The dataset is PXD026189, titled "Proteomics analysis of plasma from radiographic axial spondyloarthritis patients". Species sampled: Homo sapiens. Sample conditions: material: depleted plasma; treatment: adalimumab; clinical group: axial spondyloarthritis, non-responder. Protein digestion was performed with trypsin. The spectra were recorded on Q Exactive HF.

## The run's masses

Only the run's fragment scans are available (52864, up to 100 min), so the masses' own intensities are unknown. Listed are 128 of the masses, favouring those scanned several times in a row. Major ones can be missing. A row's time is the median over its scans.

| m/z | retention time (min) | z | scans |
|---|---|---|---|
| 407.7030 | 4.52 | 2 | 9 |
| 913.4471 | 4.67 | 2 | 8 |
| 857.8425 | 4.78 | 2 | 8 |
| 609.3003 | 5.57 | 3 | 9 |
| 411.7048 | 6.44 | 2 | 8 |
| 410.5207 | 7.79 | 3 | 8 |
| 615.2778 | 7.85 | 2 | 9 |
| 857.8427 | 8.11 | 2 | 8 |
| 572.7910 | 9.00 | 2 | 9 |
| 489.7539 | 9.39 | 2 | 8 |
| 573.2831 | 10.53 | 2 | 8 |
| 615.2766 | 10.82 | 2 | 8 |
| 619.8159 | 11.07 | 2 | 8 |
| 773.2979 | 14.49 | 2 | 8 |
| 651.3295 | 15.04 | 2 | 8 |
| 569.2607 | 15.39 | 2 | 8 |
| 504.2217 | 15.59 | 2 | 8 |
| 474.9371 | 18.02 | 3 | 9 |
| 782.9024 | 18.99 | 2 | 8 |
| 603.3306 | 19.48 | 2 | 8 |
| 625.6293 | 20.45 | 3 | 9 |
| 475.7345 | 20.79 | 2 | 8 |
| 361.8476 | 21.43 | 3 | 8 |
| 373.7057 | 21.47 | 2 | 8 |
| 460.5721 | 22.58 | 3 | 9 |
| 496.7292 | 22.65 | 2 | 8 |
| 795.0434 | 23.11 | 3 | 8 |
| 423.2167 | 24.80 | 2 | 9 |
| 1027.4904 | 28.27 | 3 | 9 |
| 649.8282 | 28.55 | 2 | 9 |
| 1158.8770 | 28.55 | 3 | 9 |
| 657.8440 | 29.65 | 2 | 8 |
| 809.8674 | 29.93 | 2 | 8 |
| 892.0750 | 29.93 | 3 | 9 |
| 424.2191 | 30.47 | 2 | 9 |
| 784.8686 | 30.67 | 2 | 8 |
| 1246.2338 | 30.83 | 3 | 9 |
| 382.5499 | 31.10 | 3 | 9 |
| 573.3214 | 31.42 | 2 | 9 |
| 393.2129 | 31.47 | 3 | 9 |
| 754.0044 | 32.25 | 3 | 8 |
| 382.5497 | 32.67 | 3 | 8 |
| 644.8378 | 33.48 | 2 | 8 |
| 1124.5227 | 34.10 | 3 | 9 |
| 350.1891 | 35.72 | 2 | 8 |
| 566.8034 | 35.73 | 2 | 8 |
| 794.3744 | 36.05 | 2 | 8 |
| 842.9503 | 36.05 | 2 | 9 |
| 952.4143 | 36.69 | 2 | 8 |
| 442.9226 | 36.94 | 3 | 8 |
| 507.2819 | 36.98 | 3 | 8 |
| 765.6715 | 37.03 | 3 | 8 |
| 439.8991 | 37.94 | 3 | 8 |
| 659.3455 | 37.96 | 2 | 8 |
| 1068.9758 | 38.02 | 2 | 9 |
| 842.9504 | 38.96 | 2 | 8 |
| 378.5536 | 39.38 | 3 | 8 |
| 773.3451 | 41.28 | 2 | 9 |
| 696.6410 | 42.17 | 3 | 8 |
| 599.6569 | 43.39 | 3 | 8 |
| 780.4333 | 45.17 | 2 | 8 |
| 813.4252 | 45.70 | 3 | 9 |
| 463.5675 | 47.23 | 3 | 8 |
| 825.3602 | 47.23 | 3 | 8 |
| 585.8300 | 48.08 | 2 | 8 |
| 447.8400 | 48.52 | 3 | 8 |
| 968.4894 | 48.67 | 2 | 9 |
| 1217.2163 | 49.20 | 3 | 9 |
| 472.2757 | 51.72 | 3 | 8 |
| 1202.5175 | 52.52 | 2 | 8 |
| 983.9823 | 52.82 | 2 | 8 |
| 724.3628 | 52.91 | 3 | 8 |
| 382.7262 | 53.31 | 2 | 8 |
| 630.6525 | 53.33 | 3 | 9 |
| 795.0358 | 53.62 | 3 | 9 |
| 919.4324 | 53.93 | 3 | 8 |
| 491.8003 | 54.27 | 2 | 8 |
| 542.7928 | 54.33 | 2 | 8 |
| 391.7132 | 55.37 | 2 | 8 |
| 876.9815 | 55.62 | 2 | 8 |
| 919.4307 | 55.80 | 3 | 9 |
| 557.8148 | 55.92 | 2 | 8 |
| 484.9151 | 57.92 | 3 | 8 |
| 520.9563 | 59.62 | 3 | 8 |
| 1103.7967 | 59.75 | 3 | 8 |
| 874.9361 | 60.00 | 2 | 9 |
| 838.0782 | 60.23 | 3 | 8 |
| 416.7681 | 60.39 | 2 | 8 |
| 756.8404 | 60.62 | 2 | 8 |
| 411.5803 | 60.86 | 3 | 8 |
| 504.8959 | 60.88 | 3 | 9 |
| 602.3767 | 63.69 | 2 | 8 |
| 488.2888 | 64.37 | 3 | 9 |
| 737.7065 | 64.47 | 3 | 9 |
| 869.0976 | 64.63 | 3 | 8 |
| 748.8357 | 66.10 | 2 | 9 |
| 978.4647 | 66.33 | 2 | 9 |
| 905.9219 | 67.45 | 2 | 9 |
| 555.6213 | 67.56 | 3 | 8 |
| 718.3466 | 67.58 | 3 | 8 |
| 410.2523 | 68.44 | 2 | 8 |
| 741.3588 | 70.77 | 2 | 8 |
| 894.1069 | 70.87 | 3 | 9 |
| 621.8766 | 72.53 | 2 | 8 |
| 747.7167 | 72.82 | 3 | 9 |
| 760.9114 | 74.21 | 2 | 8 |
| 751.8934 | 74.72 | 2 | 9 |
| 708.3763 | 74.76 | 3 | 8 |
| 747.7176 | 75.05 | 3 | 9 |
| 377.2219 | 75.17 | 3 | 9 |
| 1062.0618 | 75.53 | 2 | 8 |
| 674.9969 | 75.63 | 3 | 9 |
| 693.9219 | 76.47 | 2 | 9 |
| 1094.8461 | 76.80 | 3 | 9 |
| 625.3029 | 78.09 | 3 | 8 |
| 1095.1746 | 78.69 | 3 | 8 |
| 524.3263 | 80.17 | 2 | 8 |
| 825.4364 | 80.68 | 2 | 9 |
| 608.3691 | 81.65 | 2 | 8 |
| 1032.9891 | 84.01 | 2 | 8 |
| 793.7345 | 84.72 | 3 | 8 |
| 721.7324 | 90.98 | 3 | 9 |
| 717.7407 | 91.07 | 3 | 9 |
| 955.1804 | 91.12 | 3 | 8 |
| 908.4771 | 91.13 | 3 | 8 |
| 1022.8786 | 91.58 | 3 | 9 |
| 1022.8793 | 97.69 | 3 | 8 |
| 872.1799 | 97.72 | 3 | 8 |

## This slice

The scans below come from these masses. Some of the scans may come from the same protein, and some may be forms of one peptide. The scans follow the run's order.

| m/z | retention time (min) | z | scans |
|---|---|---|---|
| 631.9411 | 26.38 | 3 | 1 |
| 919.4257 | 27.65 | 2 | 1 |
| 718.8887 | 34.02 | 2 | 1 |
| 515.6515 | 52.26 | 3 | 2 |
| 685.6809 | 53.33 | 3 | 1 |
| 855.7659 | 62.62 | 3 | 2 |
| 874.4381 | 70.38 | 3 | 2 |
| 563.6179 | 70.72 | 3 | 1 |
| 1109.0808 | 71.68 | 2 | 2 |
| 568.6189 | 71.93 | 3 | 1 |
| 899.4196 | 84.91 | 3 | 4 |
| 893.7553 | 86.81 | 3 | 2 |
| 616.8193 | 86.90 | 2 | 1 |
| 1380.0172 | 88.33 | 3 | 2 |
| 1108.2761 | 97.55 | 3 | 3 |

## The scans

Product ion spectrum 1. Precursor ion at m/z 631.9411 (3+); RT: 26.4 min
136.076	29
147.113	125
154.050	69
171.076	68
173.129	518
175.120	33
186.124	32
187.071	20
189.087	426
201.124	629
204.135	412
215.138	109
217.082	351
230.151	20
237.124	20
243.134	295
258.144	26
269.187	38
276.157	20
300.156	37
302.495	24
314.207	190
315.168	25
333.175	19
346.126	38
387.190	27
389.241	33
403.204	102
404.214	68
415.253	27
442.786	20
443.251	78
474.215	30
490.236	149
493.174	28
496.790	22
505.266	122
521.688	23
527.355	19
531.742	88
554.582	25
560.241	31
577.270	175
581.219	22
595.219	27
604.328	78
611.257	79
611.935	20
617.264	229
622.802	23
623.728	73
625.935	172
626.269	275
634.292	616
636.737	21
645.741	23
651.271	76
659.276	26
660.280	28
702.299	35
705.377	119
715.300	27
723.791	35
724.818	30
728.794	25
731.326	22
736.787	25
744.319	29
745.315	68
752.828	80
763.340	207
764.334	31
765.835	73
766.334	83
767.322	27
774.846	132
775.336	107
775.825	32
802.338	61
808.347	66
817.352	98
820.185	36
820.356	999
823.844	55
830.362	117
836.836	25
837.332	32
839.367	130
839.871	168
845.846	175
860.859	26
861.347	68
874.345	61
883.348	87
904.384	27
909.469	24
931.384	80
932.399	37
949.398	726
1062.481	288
Assigned peaks:
* 147.113 = y1
* 204.135 = y2
* 333.175 = y3
* 404.214 = y4
* 505.266 = y5
* 604.328 = y6
* 705.377 = y7
* 909.469 = y9
* 660.280 = y12^2+
* 774.846 = y14^2+
* 839.367 = y15^2+
* 217.082 = b2
* 346.126 = b3
* 493.174 = b8^2+
* 521.688 = b9^2+
* 595.219 = b10^2+
* 645.741 = b11^2+
* 845.846 = b15^2+
* 874.345 = b16^2+
* 186.124 = y2-H2O
* 315.168 = y3-H2O
* 387.190 = y4-NH3
* 651.271 = y12-H2O^2+
* 765.835 = y14-H2O^2+
* 766.334 = y14-NH3^2+
* 830.362 = y15-H2O^2+
* 636.737 = b11-H2O^2+
* 736.787 = b13-H2O^2+
* 836.836 = b15-H2O^2+
* 837.332 = b15-NH3^2+
* 189.087 = a2
* 625.935 = precursor-H2O^3+
* 626.269 = precursor-NH3^3+
* 839.871 = y15^2+ isotope
Candidate sequences: {"SEETKENEGFTVTAEGK with a potassium ion in place of a proton (+37.956 Da); the site is not settled": "strong, 90%"}

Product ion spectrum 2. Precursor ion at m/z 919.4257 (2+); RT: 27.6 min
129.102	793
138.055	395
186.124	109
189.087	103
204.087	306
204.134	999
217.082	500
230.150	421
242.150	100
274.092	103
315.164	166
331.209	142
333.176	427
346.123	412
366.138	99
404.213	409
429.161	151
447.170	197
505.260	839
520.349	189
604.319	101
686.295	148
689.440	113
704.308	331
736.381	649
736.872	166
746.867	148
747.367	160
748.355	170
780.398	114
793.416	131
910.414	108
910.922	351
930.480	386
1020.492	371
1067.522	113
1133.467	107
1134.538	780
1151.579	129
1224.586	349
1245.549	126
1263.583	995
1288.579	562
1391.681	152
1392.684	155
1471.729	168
Compared with scan 1, the neutral mass is about 55.96 Da lighter. The peaks in common include that scan's b2, b3, y2, y3, y4 and y5. Moved by the same mass, divided by the ion's charge: scan 1's y14^2+ to 746.867.
Assigned peaks:
* 204.134 = y2
* 333.176 = y3
* 404.213 = y4
* 505.260 = y5
* 1020.492 = y10
* 1134.538 = y11
* 1263.583 = y12
* 1391.681 = y13
* 746.867 = y14^2+
* 217.082 = b2
* 346.123 = b3
* 447.170 = b4
* 704.308 = b6
* 1133.467 = b10
* 129.102 = y1-H2O
* 186.124 = y2-H2O
* 315.164 = y3-H2O
* 429.161 = b4-H2O
* 686.295 = b6-H2O
* 189.087 = a2
* 910.414 = precursor-H2O^2+
* 910.922 = precursor-NH3^2+
* 230.150 = internal TK
* 747.367 = y14^2+ isotope
* 1392.684 = y13 isotope
Candidate sequences: {"SEETKENE(-18.01)GFTVTAEGK": "moderate, 65%", "SEETKENEGFT(-18.01)VTAEGK": "very weak, 20%", "other": "very weak, 15%"}
Positional isomers that this scan does not fully resolve.

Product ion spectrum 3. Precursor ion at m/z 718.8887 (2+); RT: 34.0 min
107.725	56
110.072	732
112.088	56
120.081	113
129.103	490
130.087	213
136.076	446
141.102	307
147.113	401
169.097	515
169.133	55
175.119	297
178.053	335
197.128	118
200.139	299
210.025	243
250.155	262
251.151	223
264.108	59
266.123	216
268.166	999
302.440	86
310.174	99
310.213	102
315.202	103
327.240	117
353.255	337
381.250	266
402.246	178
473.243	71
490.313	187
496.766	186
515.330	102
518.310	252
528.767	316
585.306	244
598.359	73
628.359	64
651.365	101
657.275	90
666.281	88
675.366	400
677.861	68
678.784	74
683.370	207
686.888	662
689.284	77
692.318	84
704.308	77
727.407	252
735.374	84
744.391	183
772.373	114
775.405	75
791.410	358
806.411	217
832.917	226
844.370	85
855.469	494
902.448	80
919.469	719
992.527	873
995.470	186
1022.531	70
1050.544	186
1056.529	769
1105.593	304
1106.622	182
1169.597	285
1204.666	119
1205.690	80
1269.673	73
Assigned peaks:
* 175.119 = y1
* 402.246 = y4
* 515.330 = y5
* 791.410 = y7
* 919.469 = y8
* 1056.529 = y9
* 528.767 = y9^2+
* 585.306 = y10^2+
* 683.370 = y12^2+
* 169.097 = b2
* 268.166 = b3
* 381.250 = b4
* 518.310 = b5
* 775.405 = b7
* 727.407 = y7-CH4SO
* 855.469 = y8-CH4SO
* 902.448 = y8-NH3
* 992.527 = y9-CH4SO
* 496.766 = y9-CH4SO^2+
* 250.155 = b3-H2O
* 628.359 = b6-H2O
* 141.102 = a2
* 353.255 = a4
* 490.313 = a5
* 686.888 = precursor-CH4SO^2+
* 169.133 = internal PV-CO
* 197.128 = internal PV
* 251.151 = internal IH
* 266.123 = internal HQ
* 310.213 = internal PVI
* 110.072 = imm. H
* 112.088 = imm. R-NH3
Candidate sequences: {"APVIHQEM(+15.99)IGGLR": "very strong, 99%"}

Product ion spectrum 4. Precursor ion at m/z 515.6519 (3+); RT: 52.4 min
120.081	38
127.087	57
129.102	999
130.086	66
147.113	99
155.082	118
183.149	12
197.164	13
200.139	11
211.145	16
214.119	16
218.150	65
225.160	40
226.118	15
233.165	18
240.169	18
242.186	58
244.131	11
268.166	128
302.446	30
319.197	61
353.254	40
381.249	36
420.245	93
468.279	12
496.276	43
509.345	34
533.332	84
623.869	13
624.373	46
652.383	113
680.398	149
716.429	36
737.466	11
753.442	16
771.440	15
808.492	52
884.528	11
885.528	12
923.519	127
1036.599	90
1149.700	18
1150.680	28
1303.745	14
Assigned peaks:
* 147.113 = y1
* 218.150 = y2
* 319.197 = y3
* 420.245 = y4
* 533.332 = y5
* 680.398 = y6
* 808.492 = y7
* 923.519 = y8
* 1036.599 = y9
* 1149.700 = y10
* 623.869 = y11^2+
* 1303.745 = y12
* 652.383 = y12^2+
* 716.429 = y13^2+
* 242.186 = b2
* 509.345 = b5
* 737.466 = b7
* 129.102 = y1-H2O
* 130.086 = y1-NH3
* 200.139 = y2-H2O
* 225.160 = b2-NH3
* 127.087 = internal GP-CO
* 155.082 = internal GP
* 183.149 = internal PL-CO
* 211.145 = internal PL
* 244.131 = internal N(+0.98)K
* 268.166 = internal GPL
* 381.249 = internal GPLL
* 120.081 = imm. F
Candidate sequences: {"LKGPLLN(+0.98)KFLTTAK": "very strong, 99%"}

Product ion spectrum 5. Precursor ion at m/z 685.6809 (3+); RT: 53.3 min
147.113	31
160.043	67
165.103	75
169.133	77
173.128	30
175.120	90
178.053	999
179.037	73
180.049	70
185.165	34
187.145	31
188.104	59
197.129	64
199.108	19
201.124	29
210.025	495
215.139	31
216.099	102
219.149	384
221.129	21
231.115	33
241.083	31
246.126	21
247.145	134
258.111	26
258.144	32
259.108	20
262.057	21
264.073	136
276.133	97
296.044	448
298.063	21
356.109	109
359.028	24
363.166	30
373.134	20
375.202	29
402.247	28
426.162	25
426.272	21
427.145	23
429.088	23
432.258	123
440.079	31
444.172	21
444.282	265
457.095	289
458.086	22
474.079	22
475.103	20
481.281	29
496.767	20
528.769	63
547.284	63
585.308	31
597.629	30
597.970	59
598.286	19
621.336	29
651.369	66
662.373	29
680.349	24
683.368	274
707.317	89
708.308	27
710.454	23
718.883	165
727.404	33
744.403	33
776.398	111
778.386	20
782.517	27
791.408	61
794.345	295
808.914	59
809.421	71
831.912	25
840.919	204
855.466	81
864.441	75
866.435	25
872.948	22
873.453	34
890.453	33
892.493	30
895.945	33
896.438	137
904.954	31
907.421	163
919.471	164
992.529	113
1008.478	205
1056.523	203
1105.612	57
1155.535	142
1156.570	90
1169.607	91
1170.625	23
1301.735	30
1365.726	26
Relative to scan 3, the neutral mass is about 618.26 Da heavier. The peaks in common include scan 3's y1, y4, y7, y8, y9, y9^2+, y10^2+ and y12^2+.
Assigned peaks:
* 175.120 = y1
* 402.247 = y4
* 662.373 = y6
* 791.408 = y7
* 919.471 = y8
* 1056.523 = y9
* 528.769 = y9^2+
* 1169.607 = y10
* 585.308 = y10^2+
* 1365.726 = y12
* 683.368 = y12^2+
* 718.883 = y13^2+
* 776.398 = y14^2+
* 840.919 = y15^2+
* 904.954 = y16^2+
* 247.145 = b2
* 375.202 = b3
* 727.404 = y7-CH4SO
* 855.466 = y8-CH4SO
* 992.529 = y9-CH4SO
* 496.767 = y9-CH4SO^2+
* 1105.612 = y10-CH4SO
* 1301.735 = y12-CH4SO
* 651.369 = y12-CH4SO^2+
* 744.403 = y14-CH4SO^2+
* 831.912 = y15-H2O^2+
* 872.948 = y16-CH4SO^2+
* 895.945 = y16-H2O^2+
* 896.438 = y16-NH3^2+
* 219.149 = a2
* 373.134 = internal QED
* 444.172 = internal QEDA
* 873.453 = y16-CH4SO^2+ isotope
Candidate sequences: {"VFQEDAPVIHQEM(+15.99)IGGLR": "very strong, 99%"}

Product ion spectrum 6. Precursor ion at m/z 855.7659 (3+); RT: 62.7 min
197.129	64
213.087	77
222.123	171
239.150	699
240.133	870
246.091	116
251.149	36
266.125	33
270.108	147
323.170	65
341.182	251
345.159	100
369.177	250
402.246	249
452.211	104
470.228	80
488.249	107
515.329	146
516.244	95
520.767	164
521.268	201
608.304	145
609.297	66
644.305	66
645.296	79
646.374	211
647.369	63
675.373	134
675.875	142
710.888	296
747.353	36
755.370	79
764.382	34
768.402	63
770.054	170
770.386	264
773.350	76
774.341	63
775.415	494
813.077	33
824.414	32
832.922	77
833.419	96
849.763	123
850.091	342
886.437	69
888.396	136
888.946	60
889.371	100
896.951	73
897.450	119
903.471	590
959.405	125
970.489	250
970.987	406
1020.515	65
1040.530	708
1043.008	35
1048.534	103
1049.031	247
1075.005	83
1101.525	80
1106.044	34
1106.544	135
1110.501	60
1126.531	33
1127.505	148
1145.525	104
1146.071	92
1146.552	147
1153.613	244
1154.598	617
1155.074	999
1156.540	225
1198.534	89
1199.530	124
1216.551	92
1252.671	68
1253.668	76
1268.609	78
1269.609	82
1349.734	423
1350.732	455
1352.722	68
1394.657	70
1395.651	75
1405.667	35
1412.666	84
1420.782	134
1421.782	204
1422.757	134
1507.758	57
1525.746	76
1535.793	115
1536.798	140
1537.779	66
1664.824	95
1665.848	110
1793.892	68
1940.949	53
Assigned peaks:
* 402.246 = y4
* 515.329 = y5
* 646.374 = y6
* 775.415 = y7
* 903.471 = y8
* 1040.530 = y9
* 520.767 = y9^2+
* 1153.613 = y10
* 1252.671 = y11
* 1349.734 = y12
* 675.373 = y12^2+
* 1420.782 = y13
* 710.888 = y13^2+
* 1535.793 = y14
* 768.402 = y14^2+
* 1664.824 = y15
* 832.922 = y15^2+
* 1793.892 = y16
* 897.450 = y16^2+
* 1940.949 = y17
* 970.987 = y17^2+
* 1020.515 = y18^2+
* 1049.031 = y19^2+
* 1106.544 = y20^2+
* 1155.074 = y21^2+
* 813.077 = y22^3+
* 1145.525 = b10
* 1216.551 = b11
* 1412.666 = b13
* 1525.746 = b14
* 886.437 = y8-NH3
* 824.414 = y15-NH3^2+
* 888.946 = y16-NH3^2+
* 1146.071 = y21-H2O^2+
* 1146.552 = y21-NH3^2+
* 239.150 = b2-H2O
* 240.133 = b2-NH3
* 452.211 = b4-NH3
* 608.304 = b6-NH3
* 755.370 = b7-NH3
* 1127.505 = b10-H2O
* 1198.534 = b11-H2O
* 1199.530 = b11-NH3
* 1394.657 = b13-H2O
* 1395.651 = b13-NH3
* 1507.758 = b14-H2O
* 849.763 = precursor-H2O^3+
* 850.091 = precursor-NH3^3+
* 197.129 = internal PV
* 213.087 = internal PD
* 251.149 = internal IH
* 266.125 = internal HQ
* 270.108 = internal PDG
* 341.182 = internal KPD
* 369.177 = internal PDGV
* 516.244 = internal PDGVF
* 521.268 = y9^2+ isotope
* 675.875 = y12^2+ isotope
* 833.419 = y15^2+ isotope
* 1253.668 = y11 isotope
* 1350.732 = y12 isotope
* 1421.782 = y13 isotope
* 1536.798 = y14 isotope
Candidate sequences: {"QKPDGVFQ(+0.98)EDAPVIHQEMIGGLR": "strong, 90%"}

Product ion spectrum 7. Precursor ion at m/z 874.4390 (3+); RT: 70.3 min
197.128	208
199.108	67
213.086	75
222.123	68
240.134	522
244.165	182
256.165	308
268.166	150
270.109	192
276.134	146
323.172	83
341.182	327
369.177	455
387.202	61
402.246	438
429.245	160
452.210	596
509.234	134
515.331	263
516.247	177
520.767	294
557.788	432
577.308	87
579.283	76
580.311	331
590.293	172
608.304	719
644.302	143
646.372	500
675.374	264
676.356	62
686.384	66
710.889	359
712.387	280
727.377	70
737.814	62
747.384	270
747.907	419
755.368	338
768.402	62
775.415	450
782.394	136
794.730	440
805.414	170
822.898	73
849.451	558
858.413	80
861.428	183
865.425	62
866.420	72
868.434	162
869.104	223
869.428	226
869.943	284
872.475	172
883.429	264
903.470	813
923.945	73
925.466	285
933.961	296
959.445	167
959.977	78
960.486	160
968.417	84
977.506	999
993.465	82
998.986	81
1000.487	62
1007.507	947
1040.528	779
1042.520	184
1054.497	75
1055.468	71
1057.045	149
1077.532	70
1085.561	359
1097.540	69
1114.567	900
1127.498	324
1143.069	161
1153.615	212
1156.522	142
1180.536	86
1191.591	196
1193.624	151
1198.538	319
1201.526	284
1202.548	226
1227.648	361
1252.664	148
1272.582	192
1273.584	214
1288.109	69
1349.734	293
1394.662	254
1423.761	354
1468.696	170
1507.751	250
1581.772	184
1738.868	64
Relative to scan 6, this peptide measures about 56.02 Da heavier. Recurring here: that scan's y9, y9^2+, y10, y11, y12, y12^2+, y13^2+ and y14^2+. Shifted by that mass, divided by the ion's charge: scan 6's b10 to 1201.526, b11 to 1272.582, b13 to 1468.696, b14 to 1581.772, y16^2+ to 925.466.
Assigned peaks:
* 402.246 = y4
* 515.331 = y5
* 646.372 = y6
* 775.415 = y7
* 903.470 = y8
* 1040.528 = y9
* 520.767 = y9^2+
* 1153.615 = y10
* 577.308 = y10^2+
* 1252.664 = y11
* 1349.734 = y12
* 675.374 = y12^2+
* 710.889 = y13^2+
* 768.402 = y14^2+
* 861.428 = y15^2+
* 925.466 = y16^2+
* 998.986 = y17^2+
* 1201.526 = b10
* 1272.582 = b11
* 1468.696 = b13
* 1581.772 = b14
* 923.945 = b16^2+
* 240.134 = b2-NH3
* 452.210 = b4-NH3
* 509.234 = b5-NH3
* 608.304 = b6-NH3
* 755.368 = b7-NH3
* 883.429 = b8-NH3
* 782.394 = b14-H2O^2+
* 868.434 = precursor-H2O^3+
* 268.166 = internal APV
* 270.109 = internal PDG
* 341.182 = internal KPD
* 369.177 = internal PDGV
* 516.247 = internal PDGVF
* 644.302 = internal PDGVFQ
* 1273.584 = b11 isotope
Candidate sequences: {"QKPDGVFQE(+57.02)DAPVIHQEMIGGLR": "strong, 85%", "other": "very weak, 15%"}

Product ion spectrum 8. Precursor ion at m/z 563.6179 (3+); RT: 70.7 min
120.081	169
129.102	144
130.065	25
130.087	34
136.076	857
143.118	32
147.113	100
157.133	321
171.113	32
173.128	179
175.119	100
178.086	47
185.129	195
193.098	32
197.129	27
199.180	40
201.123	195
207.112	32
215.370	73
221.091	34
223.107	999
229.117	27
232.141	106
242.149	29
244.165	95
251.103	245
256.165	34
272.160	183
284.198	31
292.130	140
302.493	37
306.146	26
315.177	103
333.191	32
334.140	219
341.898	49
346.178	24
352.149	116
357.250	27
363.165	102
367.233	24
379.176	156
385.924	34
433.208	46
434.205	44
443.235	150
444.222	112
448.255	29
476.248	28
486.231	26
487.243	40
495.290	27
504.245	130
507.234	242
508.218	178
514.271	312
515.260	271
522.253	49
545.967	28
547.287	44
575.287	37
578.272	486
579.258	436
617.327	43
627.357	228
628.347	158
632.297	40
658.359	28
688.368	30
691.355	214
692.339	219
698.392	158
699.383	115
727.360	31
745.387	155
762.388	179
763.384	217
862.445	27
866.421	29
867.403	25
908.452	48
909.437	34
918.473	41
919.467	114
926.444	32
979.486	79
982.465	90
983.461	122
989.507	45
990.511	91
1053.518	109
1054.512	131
Assigned peaks:
* 175.119 = y1
* 232.141 = y2
* 379.176 = y3
* 508.218 = y4
* 579.258 = y5
* 692.339 = y6
* 983.461 = y9
* 1054.512 = y10
* 251.103 = b2
* 352.149 = b3
* 522.253 = b5
* 315.177 = y3-CH4SO
* 444.222 = y4-CH4SO
* 515.260 = y5-CH4SO
* 699.383 = y7-CH4SO
* 862.445 = y8-CH4SO
* 919.467 = y9-CH4SO
* 334.140 = b3-H2O
* 433.208 = b4-H2O
* 504.245 = b5-H2O
* 617.327 = b6-H2O
* 688.368 = b7-H2O
* 745.387 = b8-H2O
* 908.452 = b9-H2O
* 979.486 = b10-H2O
* 223.107 = a2
* 143.118 = internal VA-CO
* 157.133 = internal AI-CO
* 171.113 = internal VA
* 173.128 = internal TV-CO
* 185.129 = internal AI
* 193.098 = internal GY-CO
* 201.123 = internal TV
* 221.091 = internal GY
* 242.149 = internal IAG
* 256.165 = internal AIA
* 272.160 = internal TVA
* 284.198 = internal VAI
* 292.130 = internal AGY
* 363.165 = internal AGYA
* 136.076 = imm. Y
Candidate sequences: {"SYTVAIAGYALAQ(+0.98)M(+15.99)GR": "weak, 60%", "SYTVAIAGYALAQM(+15.99)GR with an M+1 precursor": "very weak, 35%"}
Deamidation and a 13C precursor both add about 1 Da.

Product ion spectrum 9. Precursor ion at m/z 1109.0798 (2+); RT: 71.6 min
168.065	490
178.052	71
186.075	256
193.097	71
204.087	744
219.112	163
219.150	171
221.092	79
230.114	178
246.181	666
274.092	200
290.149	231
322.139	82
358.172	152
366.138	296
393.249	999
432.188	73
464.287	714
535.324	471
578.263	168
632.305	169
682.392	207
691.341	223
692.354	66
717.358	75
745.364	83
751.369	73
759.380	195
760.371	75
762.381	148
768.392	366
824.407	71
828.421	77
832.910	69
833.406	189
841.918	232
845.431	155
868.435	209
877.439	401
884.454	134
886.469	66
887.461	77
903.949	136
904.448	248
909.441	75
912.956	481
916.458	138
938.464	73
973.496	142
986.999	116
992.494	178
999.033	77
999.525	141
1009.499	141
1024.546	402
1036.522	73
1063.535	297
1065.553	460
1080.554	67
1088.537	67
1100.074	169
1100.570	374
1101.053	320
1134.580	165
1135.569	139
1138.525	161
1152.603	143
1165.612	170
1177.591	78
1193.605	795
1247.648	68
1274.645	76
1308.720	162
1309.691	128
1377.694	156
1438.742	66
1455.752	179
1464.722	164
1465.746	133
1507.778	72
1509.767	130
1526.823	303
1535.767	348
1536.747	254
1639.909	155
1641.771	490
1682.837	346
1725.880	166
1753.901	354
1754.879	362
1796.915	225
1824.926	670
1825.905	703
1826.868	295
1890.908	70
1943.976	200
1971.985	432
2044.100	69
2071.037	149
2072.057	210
Assigned peaks:
* 246.181 = y2
* 393.249 = y3
* 464.287 = y4
* 535.324 = y5
* 682.392 = y6
* 1024.546 = y10
* 1152.603 = y11
* 1308.720 = y12
* 1526.823 = y14
* 1639.909 = y15
* 999.033 = y18^2+
* 1080.554 = y19^2+
* 221.092 = b2
* 322.139 = b3
* 578.263 = b5
* 691.341 = b6
* 762.381 = b7
* 909.441 = b8
* 1065.553 = b9
* 1193.605 = b10
* 1377.694 = b12
* 1464.722 = b13
* 1535.767 = b14
* 768.392 = b14^2+
* 1682.837 = b15
* 841.918 = b15^2+
* 877.439 = b16^2+
* 1824.926 = b17
* 912.956 = b17^2+
* 1971.985 = b18
* 2071.037 = b19
* 1134.580 = y11-H2O
* 1135.569 = y11-NH3
* 1438.742 = y13-NH3
* 1509.767 = y14-NH3
* 432.188 = b4-H2O
* 759.380 = b14-H2O^2+
* 832.910 = b15-H2O^2+
* 833.406 = b15-NH3^2+
* 868.435 = b16-H2O^2+
* 903.949 = b17-H2O^2+
* 904.448 = b17-NH3^2+
* 193.097 = a2
* 1165.612 = a10
* 1796.915 = a17
* 1943.976 = a18
* 1100.074 = precursor-H2O^2+
* 1100.570 = precursor-NH3^2+
* 219.112 = internal AF
* 230.114 = internal TQ
* 290.149 = internal AFA
* 358.172 = internal TQQ
* 2072.057 = b19 isotope
Candidate sequences: {"GYTQQLAFRQPSSAFAAFVK": "very strong, 99%"}

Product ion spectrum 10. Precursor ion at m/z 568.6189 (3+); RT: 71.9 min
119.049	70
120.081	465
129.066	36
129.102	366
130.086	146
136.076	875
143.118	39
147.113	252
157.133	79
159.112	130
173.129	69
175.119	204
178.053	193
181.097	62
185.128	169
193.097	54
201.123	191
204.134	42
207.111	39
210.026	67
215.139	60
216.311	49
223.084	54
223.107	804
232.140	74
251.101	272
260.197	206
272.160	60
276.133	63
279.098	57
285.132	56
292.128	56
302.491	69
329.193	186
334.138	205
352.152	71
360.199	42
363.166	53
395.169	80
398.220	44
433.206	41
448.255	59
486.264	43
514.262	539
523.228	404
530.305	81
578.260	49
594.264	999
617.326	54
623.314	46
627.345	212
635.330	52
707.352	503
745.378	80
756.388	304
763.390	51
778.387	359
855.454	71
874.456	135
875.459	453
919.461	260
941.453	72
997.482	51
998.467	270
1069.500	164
Assigned peaks:
* 175.119 = y1
* 232.140 = y2
* 395.169 = y3
* 523.228 = y4
* 594.264 = y5
* 707.352 = y6
* 778.387 = y7
* 941.453 = y8
* 998.467 = y9
* 1069.500 = y10
* 251.101 = b2
* 352.152 = b3
* 635.330 = b6
* 763.390 = b8
* 997.482 = b10
* 334.138 = b3-H2O
* 433.206 = b4-H2O
* 617.326 = b6-H2O
* 745.378 = b8-H2O
* 223.107 = a2
* 129.066 = internal AG
* 157.133 = internal AI-CO
* 173.129 = internal TV-CO
* 185.128 = internal AI
* 201.123 = internal TV
* 272.160 = internal TVA
* 292.128 = internal AGY
* 363.166 = internal AGYA
* 136.076 = imm. Y
Candidate sequences: {"SYTVAIAGYALAQM(+31.99)GR": "strong, 90%"}

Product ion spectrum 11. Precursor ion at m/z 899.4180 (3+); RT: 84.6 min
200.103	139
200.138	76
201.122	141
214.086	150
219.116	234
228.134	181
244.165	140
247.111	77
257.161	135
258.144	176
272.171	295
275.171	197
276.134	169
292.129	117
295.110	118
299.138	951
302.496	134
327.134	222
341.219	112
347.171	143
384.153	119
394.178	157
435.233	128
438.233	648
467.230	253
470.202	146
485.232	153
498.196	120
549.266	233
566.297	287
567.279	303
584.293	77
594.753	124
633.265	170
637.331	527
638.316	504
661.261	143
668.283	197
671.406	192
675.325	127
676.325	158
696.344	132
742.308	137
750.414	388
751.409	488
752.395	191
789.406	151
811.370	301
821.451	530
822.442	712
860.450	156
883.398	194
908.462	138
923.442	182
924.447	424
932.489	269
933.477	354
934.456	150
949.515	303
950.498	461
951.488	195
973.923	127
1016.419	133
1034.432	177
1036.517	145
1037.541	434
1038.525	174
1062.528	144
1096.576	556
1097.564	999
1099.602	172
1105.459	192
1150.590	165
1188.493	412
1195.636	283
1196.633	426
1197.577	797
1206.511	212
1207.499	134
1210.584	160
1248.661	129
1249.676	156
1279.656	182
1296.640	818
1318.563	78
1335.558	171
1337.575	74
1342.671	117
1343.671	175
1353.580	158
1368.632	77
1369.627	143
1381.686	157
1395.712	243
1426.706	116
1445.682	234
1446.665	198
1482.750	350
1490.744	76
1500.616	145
Assigned peaks:
* 275.171 = y2
* 438.233 = y3
* 566.297 = y4
* 637.331 = y5
* 750.414 = y6
* 821.451 = y7
* 950.498 = y8
* 1097.564 = y9
* 1196.633 = y10
* 1343.671 = y11
* 1490.744 = y12
* 327.134 = b2
* 384.153 = b3
* 498.196 = b5
* 661.261 = b6
* 1034.432 = b10
* 1105.459 = b11
* 1206.511 = b12
* 1353.580 = b13
* 1500.616 = b14
* 257.161 = y2-H2O
* 258.144 = y2-NH3
* 549.266 = y4-NH3
* 933.477 = y8-NH3
* 467.230 = y8-NH3^2+
* 1016.419 = b10-H2O
* 1188.493 = b12-H2O
* 1335.558 = b13-H2O
* 299.138 = a2
* 470.202 = a5
* 633.265 = a6
* 394.178 = internal FM(+15.99)V
Candidate sequences: {"YYGGGYGSTQATFM(+15.99)VFQ(+0.98)ALAQYQK": "weak, 55%", "YYGGGYGSTQATFM(+15.99)VFQALAQ(+0.98)YQK": "weak, 40%"}
Positional isomers that this scan does not fully resolve.

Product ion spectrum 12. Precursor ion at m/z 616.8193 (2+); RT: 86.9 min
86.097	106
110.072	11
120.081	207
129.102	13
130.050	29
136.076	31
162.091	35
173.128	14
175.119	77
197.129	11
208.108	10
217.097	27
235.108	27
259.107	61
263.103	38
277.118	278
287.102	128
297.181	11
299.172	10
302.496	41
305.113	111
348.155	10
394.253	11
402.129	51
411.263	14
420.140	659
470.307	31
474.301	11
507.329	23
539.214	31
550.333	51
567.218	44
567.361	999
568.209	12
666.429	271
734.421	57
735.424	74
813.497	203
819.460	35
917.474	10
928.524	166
Assigned peaks:
* 175.119 = y1
* 470.307 = y4
* 567.361 = y5
* 666.429 = y6
* 813.497 = y7
* 928.524 = y8
* 305.113 = b2
* 420.140 = b3
* 550.333 = y5-NH3
* 287.102 = b2-H2O
* 402.129 = b3-H2O
* 130.050 = a1
* 277.118 = a2
* 197.129 = internal VP
* 235.108 = internal FD-CO
* 263.103 = internal FD
* 120.081 = imm. F
Candidate sequences: {"(+42.01)-DFDFVPPVVR": "moderate, 80%", "other": "very weak, 20%"}

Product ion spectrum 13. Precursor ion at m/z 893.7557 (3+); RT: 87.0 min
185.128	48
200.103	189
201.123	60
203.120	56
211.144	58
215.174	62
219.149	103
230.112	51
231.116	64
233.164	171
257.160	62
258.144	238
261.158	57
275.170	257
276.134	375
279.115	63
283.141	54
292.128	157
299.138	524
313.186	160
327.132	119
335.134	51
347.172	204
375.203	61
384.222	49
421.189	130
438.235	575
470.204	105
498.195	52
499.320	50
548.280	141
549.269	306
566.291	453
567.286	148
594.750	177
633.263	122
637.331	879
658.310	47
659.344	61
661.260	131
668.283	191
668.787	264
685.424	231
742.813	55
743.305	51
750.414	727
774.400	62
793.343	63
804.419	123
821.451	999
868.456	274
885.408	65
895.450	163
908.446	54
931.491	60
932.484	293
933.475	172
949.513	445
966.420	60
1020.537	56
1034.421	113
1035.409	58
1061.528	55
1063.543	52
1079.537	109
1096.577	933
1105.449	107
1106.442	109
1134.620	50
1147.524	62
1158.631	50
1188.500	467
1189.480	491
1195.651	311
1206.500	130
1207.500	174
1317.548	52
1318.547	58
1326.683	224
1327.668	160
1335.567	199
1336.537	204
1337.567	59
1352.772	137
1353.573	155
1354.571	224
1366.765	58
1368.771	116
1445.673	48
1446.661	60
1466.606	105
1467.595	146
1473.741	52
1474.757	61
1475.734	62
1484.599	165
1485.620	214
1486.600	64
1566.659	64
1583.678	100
Assigned peaks:
* 275.170 = y2
* 438.235 = y3
* 566.291 = y4
* 637.331 = y5
* 750.414 = y6
* 821.451 = y7
* 949.513 = y8
* 1096.577 = y9
* 1195.651 = y10
* 1326.683 = y11
* 1473.741 = y12
* 327.132 = b2
* 498.195 = b5
* 661.260 = b6
* 1034.421 = b10
* 1105.449 = b11
* 1206.500 = b12
* 1353.573 = b13
* 1484.599 = b14
* 1583.678 = b15
* 257.160 = y2-H2O
* 258.144 = y2-NH3
* 548.280 = y4-H2O
* 549.269 = y4-NH3
* 804.419 = y7-NH3
* 932.484 = y8-NH3
* 1079.537 = y9-NH3
* 1188.500 = b12-H2O
* 1189.480 = b12-NH3
* 1335.567 = b13-H2O
* 1336.537 = b13-NH3
* 1466.606 = b14-H2O
* 1467.595 = b14-NH3
* 1566.659 = b15-NH3
* 299.138 = a2
* 470.204 = a5
* 633.263 = a6
* 185.128 = internal AL
* 200.103 = internal QA
* 203.120 = internal MV-CO
* 230.112 = internal TQ
* 231.116 = internal MV
* 276.134 = internal FQ
* 279.115 = internal FM
* 292.128 = internal QY
* 313.186 = internal QAL
* 335.134 = internal YGGG
* 347.172 = internal FQA
* 375.203 = internal VFQ
* 384.222 = internal QALA
* 1207.500 = b12 isotope
* 1354.571 = b13 isotope
* 1474.757 = y12 isotope
Candidate sequences: {"YYGGGYGSTQATFMVFQALAQYQK": "very strong, 99%"}

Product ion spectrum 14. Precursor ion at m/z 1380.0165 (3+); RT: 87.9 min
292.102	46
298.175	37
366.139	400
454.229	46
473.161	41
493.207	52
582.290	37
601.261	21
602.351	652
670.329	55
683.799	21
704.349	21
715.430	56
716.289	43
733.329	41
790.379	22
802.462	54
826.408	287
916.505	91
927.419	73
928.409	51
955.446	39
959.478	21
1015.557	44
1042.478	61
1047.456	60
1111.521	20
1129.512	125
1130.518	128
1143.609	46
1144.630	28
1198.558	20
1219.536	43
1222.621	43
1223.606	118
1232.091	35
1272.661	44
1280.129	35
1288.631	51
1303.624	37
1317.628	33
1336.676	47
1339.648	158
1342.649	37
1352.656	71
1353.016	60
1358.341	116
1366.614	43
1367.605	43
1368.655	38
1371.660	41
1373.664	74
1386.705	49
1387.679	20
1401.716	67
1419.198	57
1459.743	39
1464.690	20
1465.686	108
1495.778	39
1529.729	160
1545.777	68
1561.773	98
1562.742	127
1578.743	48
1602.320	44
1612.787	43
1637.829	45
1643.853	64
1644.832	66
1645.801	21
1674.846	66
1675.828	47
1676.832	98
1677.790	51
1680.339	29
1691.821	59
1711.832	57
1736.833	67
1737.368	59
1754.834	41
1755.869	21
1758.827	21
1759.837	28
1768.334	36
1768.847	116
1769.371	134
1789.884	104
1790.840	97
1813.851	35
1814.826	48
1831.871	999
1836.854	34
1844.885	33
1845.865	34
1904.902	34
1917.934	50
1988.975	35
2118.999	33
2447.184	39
Assigned peaks:
* 602.351 = y6
* 715.430 = y7
* 802.462 = y8
* 916.505 = y9
* 1015.557 = y10
* 1143.609 = y11
* 1272.661 = y12
* 1401.716 = y13
* 1561.773 = y14
* 1674.846 = y15
* 1789.884 = y16
* 1917.934 = y17
* 959.478 = y17^2+
* 1988.975 = y18
* 1223.606 = y22^2+
* 1280.129 = y23^2+
* 1336.676 = y24^2+
* 1459.743 = y26^2+
* 1545.777 = y28^2+
* 1602.320 = y29^2+
* 1637.829 = y30^2+
* 473.161 = b4
* 601.261 = b5
* 716.289 = b6
* 1047.456 = b9
* 1219.536 = b11
* 1366.614 = b12
* 683.799 = b12^2+
* 1465.686 = b13
* 733.329 = b13^2+
* 1578.743 = b14
* 1691.821 = b15
* 1232.091 = b22^2+
* 1288.631 = b23^2+
* 1368.655 = b24^2+
* 1711.832 = b30^2+
* 1768.334 = b31^2+
* 1759.837 = b31-NH3^2+
* 1836.854 = b33-NH3^2+
* 1358.341 = precursor-CH4SO^3+
* 1373.664 = precursor-H2O^3+
* 298.175 = internal SLP
* 1768.847 = b31^2+ isotope
Candidate sequences: {"N(+0.98)NNEKDM(+15.99)ALTAFVLISLQEAKDIC(+57.02)EEQVNSLPGSITK with an M+1 precursor": "strong, 90%"}

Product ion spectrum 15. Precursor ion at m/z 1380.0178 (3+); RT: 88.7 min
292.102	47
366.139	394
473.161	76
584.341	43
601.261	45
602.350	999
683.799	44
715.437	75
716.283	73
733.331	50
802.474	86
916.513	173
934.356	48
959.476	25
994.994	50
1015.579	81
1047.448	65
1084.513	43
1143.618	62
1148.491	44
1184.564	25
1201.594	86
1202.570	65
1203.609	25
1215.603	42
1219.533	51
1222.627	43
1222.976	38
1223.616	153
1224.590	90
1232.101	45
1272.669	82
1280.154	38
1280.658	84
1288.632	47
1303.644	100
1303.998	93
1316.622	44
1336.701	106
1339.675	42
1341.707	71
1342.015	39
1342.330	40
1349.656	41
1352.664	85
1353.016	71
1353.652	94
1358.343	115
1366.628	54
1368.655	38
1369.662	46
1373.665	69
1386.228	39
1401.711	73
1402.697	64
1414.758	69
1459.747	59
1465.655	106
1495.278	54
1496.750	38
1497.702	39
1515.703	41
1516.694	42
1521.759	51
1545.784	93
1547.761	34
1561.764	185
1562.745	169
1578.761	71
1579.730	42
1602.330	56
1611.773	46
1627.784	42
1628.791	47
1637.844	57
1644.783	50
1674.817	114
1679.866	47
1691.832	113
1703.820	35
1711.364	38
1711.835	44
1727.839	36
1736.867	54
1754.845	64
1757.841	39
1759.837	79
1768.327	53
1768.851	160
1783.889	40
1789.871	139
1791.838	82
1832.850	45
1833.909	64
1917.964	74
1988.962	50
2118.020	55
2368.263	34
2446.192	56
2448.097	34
Assigned peaks:
* 602.350 = y6
* 715.437 = y7
* 802.474 = y8
* 916.513 = y9
* 1015.579 = y10
* 1143.618 = y11
* 1272.669 = y12
* 1401.711 = y13
* 1561.764 = y14
* 1674.817 = y15
* 1789.871 = y16
* 1917.964 = y17
* 959.476 = y17^2+
* 1988.962 = y18
* 994.994 = y18^2+
* 2118.020 = y19
* 2446.192 = y22
* 1223.616 = y22^2+
* 1280.154 = y23^2+
* 1336.701 = y24^2+
* 1386.228 = y25^2+
* 1459.747 = y26^2+
* 1495.278 = y27^2+
* 1545.784 = y28^2+
* 1602.330 = y29^2+
* 1637.844 = y30^2+
* 1711.364 = y31^2+
* 473.161 = b4
* 601.261 = b5
* 716.283 = b6
* 934.356 = b8
* 1047.448 = b9
* 1148.491 = b10
* 1219.533 = b11
* 683.799 = b12^2+
* 1465.655 = b13
* 733.331 = b13^2+
* 1578.761 = b14
* 1691.832 = b15
* 1232.101 = b22^2+
* 1288.632 = b23^2+
* 1368.655 = b24^2+
* 1497.702 = b26^2+
* 1711.835 = b30^2+
* 1768.327 = b31^2+
* 584.341 = y6-H2O
* 1759.837 = b31-NH3^2+
* 1358.343 = precursor-CH4SO^3+
* 1373.665 = precursor-H2O^3+
* 1280.658 = y23^2+ isotope
Candidate sequences: {"NN(+0.98)NEKDM(+15.99)ALTAFVLISLQEAKDIC(+57.02)EEQVNSLPGSITK with an M+1 precursor": "weak, 50%", "N(+0.98)NNEKDM(+15.99)ALTAFVLISLQEAKDIC(+57.02)EEQVNSLPGSITK with an M+1 precursor": "weak, 40%"}

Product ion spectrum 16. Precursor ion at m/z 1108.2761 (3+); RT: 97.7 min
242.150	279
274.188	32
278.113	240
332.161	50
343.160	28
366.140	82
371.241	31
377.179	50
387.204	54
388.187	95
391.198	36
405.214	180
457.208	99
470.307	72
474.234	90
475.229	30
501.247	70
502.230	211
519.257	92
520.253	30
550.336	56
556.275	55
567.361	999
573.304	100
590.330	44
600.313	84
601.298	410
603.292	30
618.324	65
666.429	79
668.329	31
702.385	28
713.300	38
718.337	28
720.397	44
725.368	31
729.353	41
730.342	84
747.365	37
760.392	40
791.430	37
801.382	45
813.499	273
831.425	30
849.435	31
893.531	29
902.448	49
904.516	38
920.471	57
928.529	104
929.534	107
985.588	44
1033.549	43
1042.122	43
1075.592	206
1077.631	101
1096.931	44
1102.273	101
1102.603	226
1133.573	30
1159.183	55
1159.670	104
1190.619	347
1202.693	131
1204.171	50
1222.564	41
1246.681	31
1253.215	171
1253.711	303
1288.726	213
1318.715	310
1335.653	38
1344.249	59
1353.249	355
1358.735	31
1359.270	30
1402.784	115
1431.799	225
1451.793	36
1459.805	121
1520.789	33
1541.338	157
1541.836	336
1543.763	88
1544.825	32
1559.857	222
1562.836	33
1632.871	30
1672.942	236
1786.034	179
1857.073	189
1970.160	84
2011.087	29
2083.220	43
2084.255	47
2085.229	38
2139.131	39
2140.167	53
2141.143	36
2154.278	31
Assigned peaks:
* 274.188 = y2
* 470.307 = y4
* 567.361 = y5
* 666.429 = y6
* 813.499 = y7
* 928.529 = y8
* 1075.592 = y9
* 1190.619 = y10
* 1318.715 = y11
* 1431.799 = y12
* 1559.857 = y13
* 1672.942 = y14
* 1786.034 = y15
* 1857.073 = y16
* 1970.160 = y17
* 985.588 = y17^2+
* 2083.220 = y18
* 1042.122 = y18^2+
* 2154.278 = y19
* 1077.631 = y19^2+
* 1159.183 = y20^2+
* 1202.693 = y21^2+
* 1253.215 = y22^2+
* 1288.726 = y23^2+
* 1353.249 = y24^2+
* 1402.784 = y25^2+
* 1459.805 = y26^2+
* 1541.338 = y27^2+
* 242.150 = b2
* 405.214 = b3
* 519.257 = b4
* 618.324 = b5
* 747.365 = b6
* 550.336 = y5-NH3
* 1541.836 = y13-H2O
* 1344.249 = y24-H2O^2+
* 387.204 = b3-H2O
* 388.187 = b3-NH3
* 501.247 = b4-H2O
* 502.230 = b4-NH3
* 600.313 = b5-H2O
* 601.298 = b5-NH3
* 729.353 = b6-H2O
* 730.342 = b6-NH3
* 801.382 = b7-NH3
* 1222.564 = b11-H2O
* 1335.653 = b12-H2O
* 1632.871 = b15-H2O
* 590.330 = a5
* 1102.273 = precursor-H2O^3+
* 1102.603 = precursor-NH3^3+
* 278.113 = internal YN
* 343.160 = internal NVE
* 377.179 = internal YNV
* 391.198 = internal LYN
* 929.534 = y8 isotope
* 1253.711 = y22^2+ isotope
Candidate sequences: {"QLYNVEATSYALLALLQLKDFDFVPPVVR": "very strong, 99%"}

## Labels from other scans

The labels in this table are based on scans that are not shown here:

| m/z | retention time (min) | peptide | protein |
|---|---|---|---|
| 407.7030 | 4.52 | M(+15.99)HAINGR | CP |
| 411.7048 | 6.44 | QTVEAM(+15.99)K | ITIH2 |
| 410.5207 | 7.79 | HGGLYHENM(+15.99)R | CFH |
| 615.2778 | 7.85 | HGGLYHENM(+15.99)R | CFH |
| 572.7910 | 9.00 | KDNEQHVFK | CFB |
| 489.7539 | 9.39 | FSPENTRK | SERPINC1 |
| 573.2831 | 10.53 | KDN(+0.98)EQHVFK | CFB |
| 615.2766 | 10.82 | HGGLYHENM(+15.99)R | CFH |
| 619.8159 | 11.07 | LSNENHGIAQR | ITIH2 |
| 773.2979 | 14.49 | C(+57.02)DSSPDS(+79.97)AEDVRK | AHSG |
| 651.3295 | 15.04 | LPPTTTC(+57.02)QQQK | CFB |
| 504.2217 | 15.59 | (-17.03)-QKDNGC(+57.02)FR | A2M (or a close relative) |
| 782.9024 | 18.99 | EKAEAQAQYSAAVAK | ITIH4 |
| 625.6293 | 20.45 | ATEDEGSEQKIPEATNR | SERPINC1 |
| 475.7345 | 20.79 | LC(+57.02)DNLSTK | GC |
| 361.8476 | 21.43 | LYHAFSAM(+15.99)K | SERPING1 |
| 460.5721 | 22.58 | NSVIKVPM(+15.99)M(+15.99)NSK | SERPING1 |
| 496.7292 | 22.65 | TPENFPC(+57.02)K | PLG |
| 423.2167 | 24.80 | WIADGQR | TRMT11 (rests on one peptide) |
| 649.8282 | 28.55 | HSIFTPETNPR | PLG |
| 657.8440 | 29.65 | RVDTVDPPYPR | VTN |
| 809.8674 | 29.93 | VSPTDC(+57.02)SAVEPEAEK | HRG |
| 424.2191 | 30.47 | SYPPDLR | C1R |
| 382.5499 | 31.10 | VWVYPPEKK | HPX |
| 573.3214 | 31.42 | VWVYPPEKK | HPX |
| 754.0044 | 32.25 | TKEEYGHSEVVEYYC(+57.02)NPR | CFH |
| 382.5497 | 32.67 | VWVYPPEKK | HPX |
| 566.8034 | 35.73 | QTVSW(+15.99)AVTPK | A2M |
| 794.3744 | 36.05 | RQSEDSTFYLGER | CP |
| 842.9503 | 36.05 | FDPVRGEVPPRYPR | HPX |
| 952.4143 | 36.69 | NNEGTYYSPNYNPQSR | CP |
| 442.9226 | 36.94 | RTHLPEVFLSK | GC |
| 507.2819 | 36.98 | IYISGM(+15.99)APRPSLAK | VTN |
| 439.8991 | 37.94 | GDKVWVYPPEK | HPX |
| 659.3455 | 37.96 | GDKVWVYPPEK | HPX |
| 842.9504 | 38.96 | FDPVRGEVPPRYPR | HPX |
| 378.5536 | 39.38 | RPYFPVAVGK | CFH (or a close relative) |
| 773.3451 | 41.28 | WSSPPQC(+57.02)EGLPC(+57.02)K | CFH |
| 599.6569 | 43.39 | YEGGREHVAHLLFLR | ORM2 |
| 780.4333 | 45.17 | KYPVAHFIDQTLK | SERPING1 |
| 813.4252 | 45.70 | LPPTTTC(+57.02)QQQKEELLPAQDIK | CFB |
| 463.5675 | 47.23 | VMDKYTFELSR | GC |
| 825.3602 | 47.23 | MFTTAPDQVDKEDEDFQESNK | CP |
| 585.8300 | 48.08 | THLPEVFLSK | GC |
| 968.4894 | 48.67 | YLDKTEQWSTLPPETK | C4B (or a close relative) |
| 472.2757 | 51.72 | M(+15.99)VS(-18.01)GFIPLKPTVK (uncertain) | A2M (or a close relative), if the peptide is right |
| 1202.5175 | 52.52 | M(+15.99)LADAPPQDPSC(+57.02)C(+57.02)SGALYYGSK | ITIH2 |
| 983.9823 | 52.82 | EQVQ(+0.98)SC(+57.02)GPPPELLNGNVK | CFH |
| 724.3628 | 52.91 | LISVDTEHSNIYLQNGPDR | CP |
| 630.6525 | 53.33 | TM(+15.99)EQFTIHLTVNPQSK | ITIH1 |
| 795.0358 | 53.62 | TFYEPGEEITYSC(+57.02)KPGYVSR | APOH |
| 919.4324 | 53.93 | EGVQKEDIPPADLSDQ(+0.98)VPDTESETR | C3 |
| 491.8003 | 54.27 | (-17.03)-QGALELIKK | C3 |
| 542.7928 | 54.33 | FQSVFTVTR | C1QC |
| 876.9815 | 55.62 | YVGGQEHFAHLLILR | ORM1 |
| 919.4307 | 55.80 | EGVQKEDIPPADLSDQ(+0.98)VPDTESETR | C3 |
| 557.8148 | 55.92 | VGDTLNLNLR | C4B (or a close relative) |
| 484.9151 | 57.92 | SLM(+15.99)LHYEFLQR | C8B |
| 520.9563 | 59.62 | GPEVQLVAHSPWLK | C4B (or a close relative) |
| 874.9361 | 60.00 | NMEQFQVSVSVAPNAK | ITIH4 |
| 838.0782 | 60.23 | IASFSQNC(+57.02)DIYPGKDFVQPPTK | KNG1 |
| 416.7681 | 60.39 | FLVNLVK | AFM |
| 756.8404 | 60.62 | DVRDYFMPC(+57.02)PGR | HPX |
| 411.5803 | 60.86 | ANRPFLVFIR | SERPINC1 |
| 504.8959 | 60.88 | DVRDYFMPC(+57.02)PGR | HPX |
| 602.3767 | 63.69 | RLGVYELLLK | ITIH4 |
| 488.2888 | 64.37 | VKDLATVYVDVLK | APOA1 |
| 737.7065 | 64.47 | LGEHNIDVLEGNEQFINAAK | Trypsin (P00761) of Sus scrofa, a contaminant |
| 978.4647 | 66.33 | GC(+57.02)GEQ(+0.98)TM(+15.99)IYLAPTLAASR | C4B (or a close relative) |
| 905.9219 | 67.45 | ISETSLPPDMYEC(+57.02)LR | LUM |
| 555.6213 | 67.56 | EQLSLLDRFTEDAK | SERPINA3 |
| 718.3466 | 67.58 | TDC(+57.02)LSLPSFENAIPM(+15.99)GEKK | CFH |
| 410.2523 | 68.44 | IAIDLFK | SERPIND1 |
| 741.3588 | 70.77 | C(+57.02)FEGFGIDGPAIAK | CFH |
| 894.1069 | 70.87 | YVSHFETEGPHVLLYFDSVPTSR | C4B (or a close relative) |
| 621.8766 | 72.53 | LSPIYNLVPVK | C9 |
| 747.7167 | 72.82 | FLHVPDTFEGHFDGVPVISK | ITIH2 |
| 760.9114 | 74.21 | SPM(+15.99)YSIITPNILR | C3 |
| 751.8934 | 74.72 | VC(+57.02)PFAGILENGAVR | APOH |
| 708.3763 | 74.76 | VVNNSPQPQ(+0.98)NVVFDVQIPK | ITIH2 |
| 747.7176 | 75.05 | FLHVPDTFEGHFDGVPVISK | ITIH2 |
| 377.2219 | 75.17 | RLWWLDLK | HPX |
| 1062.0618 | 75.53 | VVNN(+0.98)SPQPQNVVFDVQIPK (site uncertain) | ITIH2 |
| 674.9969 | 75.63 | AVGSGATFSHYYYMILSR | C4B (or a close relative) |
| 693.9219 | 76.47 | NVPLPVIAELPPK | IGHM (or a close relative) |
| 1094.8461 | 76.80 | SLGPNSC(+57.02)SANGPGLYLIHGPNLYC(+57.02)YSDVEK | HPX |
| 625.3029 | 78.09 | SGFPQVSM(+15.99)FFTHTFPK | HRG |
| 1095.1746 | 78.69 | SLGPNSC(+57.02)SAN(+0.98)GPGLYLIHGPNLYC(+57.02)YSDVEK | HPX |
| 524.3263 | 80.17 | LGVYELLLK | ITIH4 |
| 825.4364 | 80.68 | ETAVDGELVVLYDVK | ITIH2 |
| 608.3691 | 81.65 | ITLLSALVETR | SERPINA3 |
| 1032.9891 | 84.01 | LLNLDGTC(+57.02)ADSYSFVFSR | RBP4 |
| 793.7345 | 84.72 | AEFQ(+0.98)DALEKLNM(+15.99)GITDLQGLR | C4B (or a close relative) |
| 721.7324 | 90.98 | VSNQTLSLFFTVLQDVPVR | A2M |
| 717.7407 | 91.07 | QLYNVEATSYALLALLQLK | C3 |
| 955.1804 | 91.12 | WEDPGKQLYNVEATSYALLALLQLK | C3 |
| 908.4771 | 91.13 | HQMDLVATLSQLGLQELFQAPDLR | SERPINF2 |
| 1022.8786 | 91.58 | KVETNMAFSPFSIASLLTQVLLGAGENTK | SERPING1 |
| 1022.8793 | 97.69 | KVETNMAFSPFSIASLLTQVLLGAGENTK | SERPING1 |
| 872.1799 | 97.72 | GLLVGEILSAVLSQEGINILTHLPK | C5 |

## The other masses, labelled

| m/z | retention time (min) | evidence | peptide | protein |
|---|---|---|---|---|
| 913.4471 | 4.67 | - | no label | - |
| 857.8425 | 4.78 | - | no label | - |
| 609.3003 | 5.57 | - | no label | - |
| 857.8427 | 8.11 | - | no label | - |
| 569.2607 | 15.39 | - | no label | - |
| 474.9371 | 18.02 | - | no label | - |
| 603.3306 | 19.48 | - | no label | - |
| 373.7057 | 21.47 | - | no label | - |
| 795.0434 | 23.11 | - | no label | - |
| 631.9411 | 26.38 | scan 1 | SEETKENEGFTVTAEGK plus a potassium ion in place of a proton (+37.956 Da), site not determined | C3 |
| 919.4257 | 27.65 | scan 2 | SEETKENE(-18.01)GFTVTAEGK (site uncertain) | C3 |
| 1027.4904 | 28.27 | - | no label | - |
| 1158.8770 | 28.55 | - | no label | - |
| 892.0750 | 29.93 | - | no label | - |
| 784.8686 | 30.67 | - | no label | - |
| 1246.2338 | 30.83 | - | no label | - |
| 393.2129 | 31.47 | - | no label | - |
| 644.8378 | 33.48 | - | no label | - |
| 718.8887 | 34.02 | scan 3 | APVIHQEM(+15.99)IGGLR | C3 |
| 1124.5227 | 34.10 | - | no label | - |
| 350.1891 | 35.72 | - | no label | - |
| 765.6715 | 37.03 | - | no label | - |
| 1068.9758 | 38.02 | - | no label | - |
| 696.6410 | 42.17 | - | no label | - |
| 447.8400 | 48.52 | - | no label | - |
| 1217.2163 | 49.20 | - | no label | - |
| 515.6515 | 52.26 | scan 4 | LKGPLLN(+0.98)KFLTTAK | C3 |
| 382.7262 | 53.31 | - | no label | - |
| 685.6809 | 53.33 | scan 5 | VFQEDAPVIHQEM(+15.99)IGGLR | C3 |
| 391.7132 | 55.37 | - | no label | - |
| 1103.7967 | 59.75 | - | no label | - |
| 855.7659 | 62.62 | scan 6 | QKPDGVFQ(+0.98)EDAPVIHQEMIGGLR | C3 |
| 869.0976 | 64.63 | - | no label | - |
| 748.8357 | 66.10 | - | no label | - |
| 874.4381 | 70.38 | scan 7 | QKPDGVFQE(+57.02)DAPVIHQEMIGGLR | C3 |
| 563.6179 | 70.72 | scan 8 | SYTVAIAGYALAQ(+0.98)M(+15.99)GR (uncertain) | C3 |
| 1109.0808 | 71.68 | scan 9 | GYTQQLAFRQPSSAFAAFVK | C3 |
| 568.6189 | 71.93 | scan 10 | SYTVAIAGYALAQM(+31.99)GR | C3 |
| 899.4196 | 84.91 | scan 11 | YYGGGYGSTQATFM(+15.99)VFQ(+0.98)ALAQYQK (site uncertain) | C3 |
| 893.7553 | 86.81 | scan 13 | YYGGGYGSTQATFMVFQALAQYQK | C3 |
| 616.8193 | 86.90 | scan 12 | (+42.01)-DFDFVPPVVR (uncertain) | C3, if the peptide is right |
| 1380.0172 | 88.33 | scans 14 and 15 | N(+0.98)NNEKDM(+15.99)ALTAFVLISLQEAKDIC(+57.02)EEQVNSLPGSITK with an M+1 precursor | C3 |
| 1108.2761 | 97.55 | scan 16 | QLYNVEATSYALLALLQLKDFDFVPPVVR | C3 |

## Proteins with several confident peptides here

- Scans 1, 2, 3, 4, 5, 6, 7, 8, 9, 10, 11, 13, 14, 15 and 16: 10 peptides of Complement C3 (C3, P01024). These scans cover residues 1052-1071, 1112-1171, 1186-1215, 1226-1254, 1261-1284 and 1321-1337 of its 1663 residues. Scan 12 may belong here too.